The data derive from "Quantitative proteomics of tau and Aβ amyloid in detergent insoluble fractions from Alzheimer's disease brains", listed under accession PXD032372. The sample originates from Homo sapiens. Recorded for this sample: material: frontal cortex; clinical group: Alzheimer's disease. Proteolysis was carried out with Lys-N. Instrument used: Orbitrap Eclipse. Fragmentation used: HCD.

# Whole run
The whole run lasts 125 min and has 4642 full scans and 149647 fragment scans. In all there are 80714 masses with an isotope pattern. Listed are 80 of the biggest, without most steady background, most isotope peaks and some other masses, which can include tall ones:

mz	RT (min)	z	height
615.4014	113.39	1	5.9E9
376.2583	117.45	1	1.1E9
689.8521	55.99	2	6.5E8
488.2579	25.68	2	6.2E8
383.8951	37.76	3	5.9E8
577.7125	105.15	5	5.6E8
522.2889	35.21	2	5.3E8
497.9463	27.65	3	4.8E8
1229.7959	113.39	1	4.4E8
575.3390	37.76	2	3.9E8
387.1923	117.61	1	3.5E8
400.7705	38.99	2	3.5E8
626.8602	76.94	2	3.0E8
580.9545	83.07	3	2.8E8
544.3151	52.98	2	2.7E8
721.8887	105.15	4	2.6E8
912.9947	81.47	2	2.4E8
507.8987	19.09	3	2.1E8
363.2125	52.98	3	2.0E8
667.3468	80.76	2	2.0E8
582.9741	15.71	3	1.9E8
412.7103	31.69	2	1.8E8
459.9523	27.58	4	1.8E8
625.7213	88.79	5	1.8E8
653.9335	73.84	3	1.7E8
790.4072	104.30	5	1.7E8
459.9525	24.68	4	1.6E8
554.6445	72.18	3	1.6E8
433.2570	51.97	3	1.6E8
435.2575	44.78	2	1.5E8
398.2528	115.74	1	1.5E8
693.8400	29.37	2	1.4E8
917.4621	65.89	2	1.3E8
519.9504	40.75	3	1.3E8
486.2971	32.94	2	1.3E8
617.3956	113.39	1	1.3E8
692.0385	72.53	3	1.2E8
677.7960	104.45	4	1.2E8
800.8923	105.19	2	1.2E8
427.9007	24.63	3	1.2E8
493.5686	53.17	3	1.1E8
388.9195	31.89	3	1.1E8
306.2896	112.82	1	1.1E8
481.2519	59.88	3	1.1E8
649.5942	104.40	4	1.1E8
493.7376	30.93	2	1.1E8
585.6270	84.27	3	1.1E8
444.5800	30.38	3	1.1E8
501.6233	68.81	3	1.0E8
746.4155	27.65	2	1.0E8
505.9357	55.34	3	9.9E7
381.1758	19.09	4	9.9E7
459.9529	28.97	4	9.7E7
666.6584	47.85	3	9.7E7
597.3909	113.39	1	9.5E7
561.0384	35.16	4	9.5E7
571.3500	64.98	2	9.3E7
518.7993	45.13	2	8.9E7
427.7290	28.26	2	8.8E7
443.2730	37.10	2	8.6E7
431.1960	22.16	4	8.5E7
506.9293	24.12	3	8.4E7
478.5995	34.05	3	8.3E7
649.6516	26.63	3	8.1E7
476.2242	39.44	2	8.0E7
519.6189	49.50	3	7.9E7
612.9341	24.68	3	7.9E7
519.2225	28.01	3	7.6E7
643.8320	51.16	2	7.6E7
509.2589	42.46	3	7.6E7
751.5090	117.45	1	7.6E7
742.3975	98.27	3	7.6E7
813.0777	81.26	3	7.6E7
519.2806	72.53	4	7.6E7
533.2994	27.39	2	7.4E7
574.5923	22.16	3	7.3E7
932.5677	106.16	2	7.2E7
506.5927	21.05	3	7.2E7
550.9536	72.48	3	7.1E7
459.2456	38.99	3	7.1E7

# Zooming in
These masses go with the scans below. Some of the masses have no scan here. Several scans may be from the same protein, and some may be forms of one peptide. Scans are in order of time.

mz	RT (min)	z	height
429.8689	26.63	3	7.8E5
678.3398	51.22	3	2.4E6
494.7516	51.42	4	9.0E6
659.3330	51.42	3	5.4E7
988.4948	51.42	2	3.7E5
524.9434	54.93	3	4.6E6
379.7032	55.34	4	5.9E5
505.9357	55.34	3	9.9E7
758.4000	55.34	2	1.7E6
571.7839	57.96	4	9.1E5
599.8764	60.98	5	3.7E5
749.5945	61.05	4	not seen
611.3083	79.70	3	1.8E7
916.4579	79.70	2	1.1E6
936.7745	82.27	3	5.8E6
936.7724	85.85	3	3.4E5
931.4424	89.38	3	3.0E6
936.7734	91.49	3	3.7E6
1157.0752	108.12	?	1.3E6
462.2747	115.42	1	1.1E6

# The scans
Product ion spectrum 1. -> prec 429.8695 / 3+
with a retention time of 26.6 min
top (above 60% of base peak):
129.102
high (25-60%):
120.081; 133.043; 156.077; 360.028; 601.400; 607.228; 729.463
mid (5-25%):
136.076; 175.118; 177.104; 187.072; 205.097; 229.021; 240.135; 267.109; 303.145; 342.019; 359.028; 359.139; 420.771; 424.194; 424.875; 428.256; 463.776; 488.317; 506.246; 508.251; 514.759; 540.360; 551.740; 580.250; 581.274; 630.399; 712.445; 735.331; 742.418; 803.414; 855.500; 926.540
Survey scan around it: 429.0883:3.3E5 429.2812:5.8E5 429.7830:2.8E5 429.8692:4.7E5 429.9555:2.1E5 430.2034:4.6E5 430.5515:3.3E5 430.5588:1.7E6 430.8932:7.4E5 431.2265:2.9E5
Fragment assignments: 120.08: imm(F) | 133.04: imm(C(cam)) | 136.08: imm(Y) | 156.08: y1 | 303.15: y2 | 424.19: precursor-NH3 3+ | 551.74: y9 2+ | 580.25: y10 2+ | 607.23: y5 | 735.33: y6
Putative peptide: KGFGYKGSC[+57.0215]FH (99%)
Source protein: Peptidyl-prolyl cis-trans isomerase A (PPIA, P62937)

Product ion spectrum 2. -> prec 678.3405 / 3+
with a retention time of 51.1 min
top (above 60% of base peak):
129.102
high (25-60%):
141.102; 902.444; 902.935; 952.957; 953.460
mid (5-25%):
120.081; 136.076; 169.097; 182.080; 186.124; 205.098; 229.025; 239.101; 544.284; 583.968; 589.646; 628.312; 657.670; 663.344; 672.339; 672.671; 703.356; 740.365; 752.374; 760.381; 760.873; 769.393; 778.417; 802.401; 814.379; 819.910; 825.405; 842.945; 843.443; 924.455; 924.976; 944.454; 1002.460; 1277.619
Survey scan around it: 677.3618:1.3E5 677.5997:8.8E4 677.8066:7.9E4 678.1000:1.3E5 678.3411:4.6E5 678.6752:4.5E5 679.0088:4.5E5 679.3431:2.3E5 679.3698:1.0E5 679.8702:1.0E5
Fragment assignments: 120.08: imm(F) | 136.08: imm(Y) | 182.08: y1 | 239.10: y2 | 544.28: b5 | 628.31: y5 | 663.34: y12-NH3 2+ | 672.34: precursor-H2O 3+ | 672.67: precursor-NH3 3+ | 703.36: b13 2+ | 802.40: y14 2+ | 814.38: y7 | 902.44: y16 2+ | 944.45: y17-NH3 2+ | 952.96: y17 2+ | 953.46: y17 2+ 13C | 1002.46: y9
Putative peptide: KTAENFRALSTGEK[+57.0215]GFGY (35%)
Source protein: Peptidyl-prolyl cis-trans isomerase A (PPIA, P62937), if the peptide is right

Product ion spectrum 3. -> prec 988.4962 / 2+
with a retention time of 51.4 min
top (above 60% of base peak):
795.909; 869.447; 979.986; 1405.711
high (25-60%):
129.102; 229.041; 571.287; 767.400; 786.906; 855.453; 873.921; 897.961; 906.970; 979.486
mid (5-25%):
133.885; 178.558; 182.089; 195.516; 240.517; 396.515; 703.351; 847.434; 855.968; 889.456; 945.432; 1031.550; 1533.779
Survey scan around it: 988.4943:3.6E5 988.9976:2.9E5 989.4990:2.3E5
Fragment assignments: 571.29: y5 | 703.35: b13 2+ | 767.40: b14 2+ | 786.91: b15-H2O 2+ | 795.91: b15 2+ | 847.43: b7 | 869.45: b16 2+ | 873.92: y16 2+ | 889.46: b17-NH3 2+ | 897.96: b17 2+ | 945.43: y9 | 979.49: precursor-H2O 2+ | 979.99: precursor-NH3 2+ | 1031.55: b9 | 1405.71: b13 | 1533.78: b14
Putative peptide: KTAENFRALSTGEKGFGY (90%)
Source protein: Peptidyl-prolyl cis-trans isomerase A (PPIA, P62937)

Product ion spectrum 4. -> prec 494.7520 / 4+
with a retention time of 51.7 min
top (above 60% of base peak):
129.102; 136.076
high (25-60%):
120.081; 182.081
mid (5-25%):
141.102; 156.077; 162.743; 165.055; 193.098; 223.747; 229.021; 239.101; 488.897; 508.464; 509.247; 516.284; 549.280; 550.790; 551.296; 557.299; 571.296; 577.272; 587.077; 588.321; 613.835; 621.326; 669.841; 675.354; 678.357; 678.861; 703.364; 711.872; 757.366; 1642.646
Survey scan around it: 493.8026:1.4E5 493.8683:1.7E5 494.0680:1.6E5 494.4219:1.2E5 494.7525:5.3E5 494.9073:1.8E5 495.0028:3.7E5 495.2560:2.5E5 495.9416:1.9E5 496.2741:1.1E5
Fragment assignments: 120.08: imm(F) | 136.08: imm(Y) | 182.08: y1 | 239.10: y2 | 516.28: b9 2+ | 550.79: b10-H2O 2+ | 551.30: b10-NH3 2+ | 571.30: y5 | 703.36: b13 2+ | 757.37: y7
Putative peptide: KTAENFRALSTGEKGFGY (90%)
Source protein: Peptidyl-prolyl cis-trans isomerase A (PPIA, P62937)

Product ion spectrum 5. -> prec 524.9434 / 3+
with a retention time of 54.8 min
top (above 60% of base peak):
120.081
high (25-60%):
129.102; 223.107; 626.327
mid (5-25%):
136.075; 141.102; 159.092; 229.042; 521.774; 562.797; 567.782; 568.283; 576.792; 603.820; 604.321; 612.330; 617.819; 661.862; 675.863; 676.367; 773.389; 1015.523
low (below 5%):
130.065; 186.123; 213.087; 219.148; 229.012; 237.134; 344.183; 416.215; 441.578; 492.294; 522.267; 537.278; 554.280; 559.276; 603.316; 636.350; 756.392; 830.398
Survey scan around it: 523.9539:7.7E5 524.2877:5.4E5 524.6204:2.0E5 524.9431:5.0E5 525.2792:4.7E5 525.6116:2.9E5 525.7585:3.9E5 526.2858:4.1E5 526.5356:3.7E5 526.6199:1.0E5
Fragment assignments: 120.08: imm(F) | 159.09: imm(W) | 186.12: b1 | 223.11: y2 | 237.13: HV internal | 416.22: b3 | 567.78: b9-H2O 2+ | 568.28: b9-NH3 2+ | 576.79: b9 2+ | 617.82: b10-NH3 2+ | 626.33: b10 2+ | 675.86: b11 2+ | 676.37: b11 2+ 13C | 830.40: b6 | 1015.52: b8
Putative peptide: [+57.0215]-KTEWLDGKHVVFG (35%); else KTE[+57.0215]WLDGKHVVFG (15%); else K[+57.0215]TEWLDGKHVVFG (15%); else KTEWLDGK[+57.0215]HVVFG (15%)
The doubt is over which residue is modified.
Source protein: Peptidyl-prolyl cis-trans isomerase A (PPIA, P62937), if the peptide is right

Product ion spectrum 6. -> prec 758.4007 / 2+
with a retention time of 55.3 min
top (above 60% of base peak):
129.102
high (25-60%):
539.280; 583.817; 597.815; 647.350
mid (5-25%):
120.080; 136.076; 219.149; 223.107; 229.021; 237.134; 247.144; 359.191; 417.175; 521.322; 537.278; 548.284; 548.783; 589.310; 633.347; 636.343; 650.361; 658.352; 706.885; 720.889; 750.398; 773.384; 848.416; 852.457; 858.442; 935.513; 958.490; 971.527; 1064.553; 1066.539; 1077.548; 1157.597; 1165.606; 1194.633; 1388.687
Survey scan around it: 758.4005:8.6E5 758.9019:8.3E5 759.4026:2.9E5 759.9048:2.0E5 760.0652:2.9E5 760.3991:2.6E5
Fragment assignments: 120.08: imm(F) | 219.15: VF-CO internal | 223.11: y2 | 237.13: HV internal | 247.14: VF internal | 359.19: b3 | 417.18: TEW internal | 539.28: b9-H2O 2+ | 548.28: b9 2+ | 548.78: b9 2+ 13C | 589.31: b10-NH3 2+ | 597.82: b10 2+ | 647.35: b11 2+ | 658.35: b5 | 720.89: b12 2+ | 773.38: b6 | 858.44: y8 | 958.49: b8 | 971.53: y9 | 1077.55: b9-H2O | 1157.60: y10 | 1194.63: b10
Putative peptide: KTEWLDGKHVVFG (99%)
Source protein: Peptidyl-prolyl cis-trans isomerase A (PPIA, P62937)

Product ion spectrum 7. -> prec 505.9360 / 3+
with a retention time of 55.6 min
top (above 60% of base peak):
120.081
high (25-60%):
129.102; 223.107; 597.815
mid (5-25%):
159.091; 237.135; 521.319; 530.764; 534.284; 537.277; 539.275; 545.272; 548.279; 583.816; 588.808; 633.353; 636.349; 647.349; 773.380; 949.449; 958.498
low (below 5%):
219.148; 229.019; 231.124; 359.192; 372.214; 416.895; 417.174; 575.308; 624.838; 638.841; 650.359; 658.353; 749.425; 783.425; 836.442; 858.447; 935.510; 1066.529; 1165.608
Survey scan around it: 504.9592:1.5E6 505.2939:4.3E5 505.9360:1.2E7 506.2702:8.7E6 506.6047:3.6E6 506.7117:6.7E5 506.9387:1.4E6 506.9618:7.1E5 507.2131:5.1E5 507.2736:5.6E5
The same neutral mass as scan 6, at another charge and at about the same time. Recurring here: scan 6's b5, b6, b8, b9 2+, b10 2+, b11 2+, y2 and y8.
Fragment assignments: 120.08: imm(F) | 159.09: imm(W) | 223.11: y2 | 237.14: HV internal | 359.19: b3 | 372.21: y7 2+ | 417.17: TEW internal | 539.28: b9-H2O 2+ | 545.27: b4 | 548.28: b9 2+ | 588.81: b10-H2O 2+ | 597.82: b10 2+ | 638.84: b11-NH3 2+ | 647.35: b11 2+ | 658.35: b5 | 773.38: b6 | 858.45: y8 | 958.50: b8
Putative peptide: KTEWLDGKHVVFG (99%)
Source protein: Peptidyl-prolyl cis-trans isomerase A (PPIA, P62937)

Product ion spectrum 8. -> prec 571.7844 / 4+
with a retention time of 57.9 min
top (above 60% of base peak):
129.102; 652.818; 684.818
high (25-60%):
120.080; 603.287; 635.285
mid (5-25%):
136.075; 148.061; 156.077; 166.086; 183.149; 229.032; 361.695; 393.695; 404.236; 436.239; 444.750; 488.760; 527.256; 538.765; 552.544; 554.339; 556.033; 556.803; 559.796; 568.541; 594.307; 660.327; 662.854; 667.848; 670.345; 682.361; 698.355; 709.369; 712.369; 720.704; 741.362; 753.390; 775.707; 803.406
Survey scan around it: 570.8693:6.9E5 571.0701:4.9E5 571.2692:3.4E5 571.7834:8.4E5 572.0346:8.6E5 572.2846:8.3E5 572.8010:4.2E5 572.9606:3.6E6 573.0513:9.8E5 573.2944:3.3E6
Fragment assignments: 120.08: imm(F) | 393.70: b7-NH3 2+ | 603.29: y11-CH4SO 2+ | 635.29: y11 2+ | 652.82: y12-CH4SO 2+ | 684.82: y12 2+ | 741.36: y13 2+ | 803.41: b7
Putative peptide: KVKEGM[+15.9949]NIVEAM[+15.9949]ERFGSRNG (60%)
Source protein: Peptidyl-prolyl cis-trans isomerase A (PPIA, P62937), if the peptide is right

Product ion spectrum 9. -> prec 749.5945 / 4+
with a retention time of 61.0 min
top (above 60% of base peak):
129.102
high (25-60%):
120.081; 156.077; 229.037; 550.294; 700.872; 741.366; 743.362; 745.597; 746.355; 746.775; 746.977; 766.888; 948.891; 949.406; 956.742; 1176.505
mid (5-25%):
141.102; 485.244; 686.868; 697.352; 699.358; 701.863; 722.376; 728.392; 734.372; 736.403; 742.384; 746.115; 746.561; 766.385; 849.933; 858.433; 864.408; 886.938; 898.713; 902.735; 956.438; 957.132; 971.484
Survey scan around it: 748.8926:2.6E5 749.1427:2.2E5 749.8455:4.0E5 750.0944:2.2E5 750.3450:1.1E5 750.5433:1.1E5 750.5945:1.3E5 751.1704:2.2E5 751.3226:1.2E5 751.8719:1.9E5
Fragment assignments: 120.08: imm(F) | 485.24: b8-NH3 2+ | 550.29: b9 2+ | 700.87: b12 2+ | 766.39: b13 2+ | 766.89: b13 2+ 13C | 948.89: y18 2+ | 956.44: y26 3+ | 1176.51: y12
Putative peptide: KGSC[+57.0215]FHRIIPGFMC[+57.0215]QGGDFTRHN[+0.9840]GTGG (50%)
Source protein: Peptidyl-prolyl cis-trans isomerase A (PPIA, P62937), if the peptide is right

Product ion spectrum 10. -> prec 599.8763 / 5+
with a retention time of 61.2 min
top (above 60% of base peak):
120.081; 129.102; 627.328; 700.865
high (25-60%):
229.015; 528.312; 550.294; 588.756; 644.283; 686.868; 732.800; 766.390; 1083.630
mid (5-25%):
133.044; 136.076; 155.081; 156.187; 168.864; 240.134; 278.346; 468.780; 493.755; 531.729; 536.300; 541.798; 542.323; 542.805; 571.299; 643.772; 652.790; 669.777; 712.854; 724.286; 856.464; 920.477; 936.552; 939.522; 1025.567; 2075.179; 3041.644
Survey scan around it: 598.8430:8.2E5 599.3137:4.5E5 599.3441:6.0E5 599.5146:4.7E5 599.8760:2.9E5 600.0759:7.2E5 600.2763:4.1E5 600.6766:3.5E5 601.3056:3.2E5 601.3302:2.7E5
Fragment assignments: 120.08: imm(F) | 133.04: imm(C(cam)) | 155.08: PG internal | 493.76: b8 2+ | 531.73: y10 2+ | 550.29: b9 2+ | 588.76: y12 2+ | 627.33: b11 2+ | 643.77: y13-H2O 2+ | 644.28: y13-NH3 2+ | 652.79: y13 2+ | 700.87: b12 2+ | 724.29: y14-NH3 2+ | 732.80: y14 2+ | 766.39: b13 2+
Putative peptide: KGSC[+57.0215]FHRIIPGFMC[+57.0215]QGGDFTRHN[+0.9840]GTGG (75%)
Source protein: Peptidyl-prolyl cis-trans isomerase A (PPIA, P62937), if the peptide is right

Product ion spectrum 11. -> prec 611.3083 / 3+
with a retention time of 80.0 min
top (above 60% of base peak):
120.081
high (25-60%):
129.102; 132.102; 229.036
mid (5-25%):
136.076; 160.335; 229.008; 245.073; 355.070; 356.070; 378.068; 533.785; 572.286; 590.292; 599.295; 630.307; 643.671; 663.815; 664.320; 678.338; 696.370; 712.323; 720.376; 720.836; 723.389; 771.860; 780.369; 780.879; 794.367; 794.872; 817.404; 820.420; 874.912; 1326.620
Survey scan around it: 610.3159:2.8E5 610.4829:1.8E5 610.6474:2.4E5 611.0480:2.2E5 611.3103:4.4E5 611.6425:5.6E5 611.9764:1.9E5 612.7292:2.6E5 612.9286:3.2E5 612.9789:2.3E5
Fragment assignments: 120.08: imm(F) | 132.10: y1 | 136.08: imm(Y) | 590.29: b10-H2O 2+ | 599.30: b10 2+ | 663.82: b11 2+ | 678.34: b6 | 712.32: b12-NH3 2+ | 720.84: b12 2+ | 794.37: b13 2+ | 794.87: b13 2+ 13C | 1326.62: b11
Putative peptide: KSIYGEKFEDENFIL (90%)
Source protein: Peptidyl-prolyl cis-trans isomerase A (PPIA, P62937)

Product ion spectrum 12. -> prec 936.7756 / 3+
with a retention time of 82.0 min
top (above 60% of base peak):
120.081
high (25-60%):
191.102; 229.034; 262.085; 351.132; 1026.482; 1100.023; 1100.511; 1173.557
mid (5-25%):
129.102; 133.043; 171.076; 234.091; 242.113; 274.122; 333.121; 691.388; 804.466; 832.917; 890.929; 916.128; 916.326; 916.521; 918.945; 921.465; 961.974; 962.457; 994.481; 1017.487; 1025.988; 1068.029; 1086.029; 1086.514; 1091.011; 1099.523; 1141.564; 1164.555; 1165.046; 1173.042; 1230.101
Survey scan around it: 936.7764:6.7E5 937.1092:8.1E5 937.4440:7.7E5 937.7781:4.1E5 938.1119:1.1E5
Fragment assignments: 120.08: imm(F) | 133.04: imm(C(cam)) | 191.10: y2 | 333.12: y3-H2O | 351.13: y3 | 691.39: b7 | 804.47: b8 | 1017.49: b21-NH3 2+ | 1025.99: b21 2+ | 1026.48: b21 2+ 13C | 1091.01: b22-NH3 2+ | 1099.52: b22 2+ | 1164.56: b23-NH3 2+ | 1173.04: b23 2+
Putative peptide: KHTGPGILSM[+15.9949]ANAGPNTN[+0.9840]GSQFFIC[+57.0215]TA (50%); else KHTGPGILSM[+15.9949]AN[+0.9840]AGPNTNGSQFFIC[+57.0215]TA (20%); else KHTGPGILSM[+15.9949]ANAGPN[+0.9840]TNGSQFFIC[+57.0215]TA (15%)
The doubt is over which residue is modified.
Source protein: Peptidyl-prolyl cis-trans isomerase A (PPIA, P62937)

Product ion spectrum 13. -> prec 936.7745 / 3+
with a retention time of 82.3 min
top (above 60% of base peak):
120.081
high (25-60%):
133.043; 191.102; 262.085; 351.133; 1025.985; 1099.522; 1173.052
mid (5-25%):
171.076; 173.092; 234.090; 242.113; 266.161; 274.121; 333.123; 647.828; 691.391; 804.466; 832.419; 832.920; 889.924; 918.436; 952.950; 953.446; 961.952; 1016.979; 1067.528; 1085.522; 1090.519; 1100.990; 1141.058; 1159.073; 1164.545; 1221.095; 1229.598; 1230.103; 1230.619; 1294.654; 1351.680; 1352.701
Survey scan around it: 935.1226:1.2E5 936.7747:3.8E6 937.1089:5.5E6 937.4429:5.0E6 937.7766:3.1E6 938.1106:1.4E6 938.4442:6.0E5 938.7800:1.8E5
Fragment assignments: 120.08: imm(F) | 133.04: imm(C(cam)) | 173.09: y2-H2O | 191.10: y2 | 234.09: C[+57.0215]T-CO internal | 262.09: C[+57.0215]T internal | 266.16: b2 | 274.12: IC[+57.0215] internal | 333.12: y3-H2O | 351.13: y3 | 647.83: b13 2+ | 691.39: b7 | 804.47: b8 | 832.42: b17 2+ | 832.92: b17 2+ 13C | 889.92: b18 2+ | 918.44: b19 2+ | 952.95: b20-H2O 2+ | 953.45: b20-NH3 2+ | 961.95: b20 2+ | 1016.98: b21-H2O 2+ | 1025.99: b21 2+ | 1090.52: b22-H2O 2+ | 1099.52: b22 2+ | 1164.55: b23-NH3 2+ | 1173.05: b23 2+ | 1221.10: b24-NH3 2+ | 1229.60: b24 2+ | 1230.10: b24 2+ 13C | 1294.65: b13 | 1351.68: b14
Putative peptide: KHTGPGILSM[+15.9949]ANAGPNTN[+0.9840]GSQFFIC[+57.0215]TA (90%); else KHTGPGILSM[+15.9949]ANAGPN[+0.9840]TNGSQFFIC[+57.0215]TA (10%)
The doubt is over which residue is modified.
Source protein: Peptidyl-prolyl cis-trans isomerase A (PPIA, P62937)

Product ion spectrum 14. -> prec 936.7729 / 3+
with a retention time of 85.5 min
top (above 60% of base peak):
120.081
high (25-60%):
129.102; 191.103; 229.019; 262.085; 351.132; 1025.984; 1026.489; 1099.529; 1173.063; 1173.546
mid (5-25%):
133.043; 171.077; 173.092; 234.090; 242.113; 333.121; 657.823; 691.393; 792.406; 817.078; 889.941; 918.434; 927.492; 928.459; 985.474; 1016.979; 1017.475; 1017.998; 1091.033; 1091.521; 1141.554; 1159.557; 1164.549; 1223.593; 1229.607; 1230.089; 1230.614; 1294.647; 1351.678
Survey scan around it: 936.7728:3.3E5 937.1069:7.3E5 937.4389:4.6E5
Same precursor as scan 13, but 3 min later. The peaks in common include scan 13's b18 2+, b19 2+, b21 2+, b22 2+, b23 2+, b24 2+, y2 and y3.
Fragment assignments: 120.08: imm(F) | 133.04: imm(C(cam)) | 173.09: y2-H2O | 191.10: y2 | 234.09: C[+57.0215]T-CO internal | 262.09: C[+57.0215]T internal | 333.12: y3-H2O | 351.13: y3 | 691.39: b7 | 889.94: b18 2+ | 918.43: b19 2+ | 1016.98: b21-H2O 2+ | 1017.48: b21-NH3 2+ | 1025.98: b21 2+ | 1026.49: b21 2+ 13C | 1099.53: b22 2+ | 1164.55: b23-NH3 2+ | 1173.06: b23 2+ | 1229.61: b24 2+ | 1294.65: b13 | 1351.68: b14
Putative peptide: KHTGPGILSM[+15.9949]ANAGPNTN[+0.9840]GSQFFIC[+57.0215]TA (65%); else KHTGPGILSM[+15.9949]ANAGPN[+0.9840]TNGSQFFIC[+57.0215]TA (20%)
The doubt is over which residue is modified.
Source protein: Peptidyl-prolyl cis-trans isomerase A (PPIA, P62937)

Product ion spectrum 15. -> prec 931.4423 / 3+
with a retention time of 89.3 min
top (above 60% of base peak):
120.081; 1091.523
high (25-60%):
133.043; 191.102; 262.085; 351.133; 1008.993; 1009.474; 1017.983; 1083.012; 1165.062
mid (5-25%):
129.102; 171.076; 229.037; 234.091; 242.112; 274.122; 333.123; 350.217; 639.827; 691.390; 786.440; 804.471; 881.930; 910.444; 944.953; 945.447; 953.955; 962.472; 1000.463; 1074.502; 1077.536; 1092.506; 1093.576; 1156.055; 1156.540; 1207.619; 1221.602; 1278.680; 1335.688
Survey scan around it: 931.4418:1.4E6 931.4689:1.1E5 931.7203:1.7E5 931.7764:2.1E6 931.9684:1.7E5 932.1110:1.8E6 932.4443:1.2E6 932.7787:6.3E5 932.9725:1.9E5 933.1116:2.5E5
Compared with scan 13, this peptide measures about 16.00 Da lighter. Shared peaks include that scan's b7, b8, y2 and y3. Moved by the same mass, divided by the ion's charge: that scan's b13 to 1278.68, b13 2+ to 639.83, b14 to 1335.69, b18 2+ to 881.93, b19 2+ to 910.44.
Fragment assignments: 120.08: imm(F) | 133.04: imm(C(cam)) | 191.10: y2 | 234.09: C[+57.0215]T-CO internal | 262.09: C[+57.0215]T internal | 274.12: IC[+57.0215] internal | 333.12: y3-H2O | 351.13: y3 | 639.83: b13 2+ | 691.39: b7 | 804.47: b8 | 881.93: b18 2+ | 910.44: b19 2+ | 944.95: b20-H2O 2+ | 945.45: b20-NH3 2+ | 953.96: b20 2+ | 1008.99: b21-H2O 2+ | 1009.47: b21-NH3 2+ | 1017.98: b21 2+ | 1083.01: b22-NH3 2+ | 1091.52: b22 2+ | 1093.58: b11 | 1156.06: b23-H2O 2+ | 1156.54: b23-NH3 2+ | 1165.06: b23 2+ | 1207.62: b12 | 1221.60: b24 2+ | 1278.68: b13 | 1335.69: b14
Putative peptide: KHTGPGILSMANAGPNTN[+0.9840]GSQFFIC[+57.0215]TA (75%); else KHTGPGILSMANAGPN[+0.9840]TNGSQFFIC[+57.0215]TA (20%)
The doubt is over which residue is modified.
Source protein: Peptidyl-prolyl cis-trans isomerase A (PPIA, P62937)

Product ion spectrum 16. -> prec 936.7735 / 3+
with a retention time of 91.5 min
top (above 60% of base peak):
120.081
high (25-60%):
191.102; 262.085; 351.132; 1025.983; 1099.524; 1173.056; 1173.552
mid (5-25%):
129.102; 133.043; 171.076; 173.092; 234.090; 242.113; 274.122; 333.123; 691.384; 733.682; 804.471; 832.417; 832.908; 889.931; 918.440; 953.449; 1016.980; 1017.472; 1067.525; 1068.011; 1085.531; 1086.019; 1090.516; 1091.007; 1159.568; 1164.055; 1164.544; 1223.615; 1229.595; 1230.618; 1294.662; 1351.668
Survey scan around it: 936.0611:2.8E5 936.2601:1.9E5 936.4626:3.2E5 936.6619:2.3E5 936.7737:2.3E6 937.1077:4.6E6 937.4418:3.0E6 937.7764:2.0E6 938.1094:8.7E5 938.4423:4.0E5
Same precursor as scan 13, but 9 min later. Shared peaks include scan 13's b18 2+, b19 2+, b21 2+, b22 2+, b23 2+, b24 2+, y2 and y3.
Fragment assignments: 120.08: imm(F) | 133.04: imm(C(cam)) | 173.09: y2-H2O | 191.10: y2 | 234.09: C[+57.0215]T-CO internal | 262.09: C[+57.0215]T internal | 274.12: IC[+57.0215] internal | 333.12: y3-H2O | 351.13: y3 | 691.38: b7 | 804.47: b8 | 832.42: b17 2+ | 889.93: b18 2+ | 918.44: b19 2+ | 953.45: b20-NH3 2+ | 1016.98: b21-H2O 2+ | 1017.47: b21-NH3 2+ | 1025.98: b21 2+ | 1090.52: b22-H2O 2+ | 1091.01: b22-NH3 2+ | 1099.52: b22 2+ | 1164.06: b23-H2O 2+ | 1164.54: b23-NH3 2+ | 1173.06: b23 2+ | 1173.55: b23 2+ 13C | 1223.62: b12 | 1229.60: b24 2+ | 1294.66: b13 | 1351.67: b14
Putative peptide: KHTGPGILSM[+15.9949]ANAGPNTN[+0.9840]GSQFFIC[+57.0215]TA (75%); else KHTGPGILSM[+15.9949]ANAGPN[+0.9840]TNGSQFFIC[+57.0215]TA (20%)
The doubt is over which residue is modified.
Source protein: Peptidyl-prolyl cis-trans isomerase A (PPIA, P62937)

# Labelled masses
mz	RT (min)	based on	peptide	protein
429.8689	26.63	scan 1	KGFGYKGSC[+57.0215]FH	PPIA
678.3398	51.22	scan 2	KTAENFRALSTGEK[+57.0215]GFGY (only a guess)	PPIA, if the peptide is right
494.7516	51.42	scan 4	KTAENFRALSTGEKGFGY	PPIA
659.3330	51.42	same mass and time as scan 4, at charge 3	KTAENFRALSTGEKGFGY	PPIA
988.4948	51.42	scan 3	KTAENFRALSTGEKGFGY	PPIA
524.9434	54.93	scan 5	[+57.0215]-KTEWLDGKHVVFG (only a guess)	PPIA, if the peptide is right
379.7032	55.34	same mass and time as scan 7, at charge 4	KTEWLDGKHVVFG	PPIA
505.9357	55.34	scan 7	KTEWLDGKHVVFG	PPIA
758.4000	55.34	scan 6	KTEWLDGKHVVFG	PPIA
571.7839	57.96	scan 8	KVKEGM[+15.9949]NIVEAM[+15.9949]ERFGSRNG (uncertain)	PPIA, if the peptide is right
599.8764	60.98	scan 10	KGSC[+57.0215]FHRIIPGFMC[+57.0215]QGGDFTRHN[+0.9840]GTGG (uncertain)	PPIA, if the peptide is right
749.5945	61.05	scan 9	KGSC[+57.0215]FHRIIPGFMC[+57.0215]QGGDFTRHN[+0.9840]GTGG (only a guess)	PPIA, if the peptide is right
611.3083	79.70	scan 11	KSIYGEKFEDENFIL	PPIA
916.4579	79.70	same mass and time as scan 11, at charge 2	KSIYGEKFEDENFIL	PPIA
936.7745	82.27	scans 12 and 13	KHTGPGILSM[+15.9949]ANAGPNTN[+0.9840]GSQFFIC[+57.0215]TA (site uncertain)	PPIA
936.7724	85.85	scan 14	KHTGPGILSM[+15.9949]ANAGPNTN[+0.9840]GSQFFIC[+57.0215]TA (site uncertain)	PPIA
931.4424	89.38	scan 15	KHTGPGILSMANAGPNTN[+0.9840]GSQFFIC[+57.0215]TA (site uncertain)	PPIA
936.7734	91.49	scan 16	KHTGPGILSM[+15.9949]ANAGPNTN[+0.9840]GSQFFIC[+57.0215]TA (site uncertain)	PPIA
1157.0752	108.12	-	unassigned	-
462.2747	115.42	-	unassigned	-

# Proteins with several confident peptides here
- Scans 1, 3, 4, 6, 7, 11, 12, 13, 14, 15 and 16: 5 peptides of Peptidyl-prolyl cis-trans isomerase A (PPIA, P62937). These scans cover residues 31-54 and 76-130 of its 165 residues. Scans 2, 5, 8, 9 and 10 may belong here too.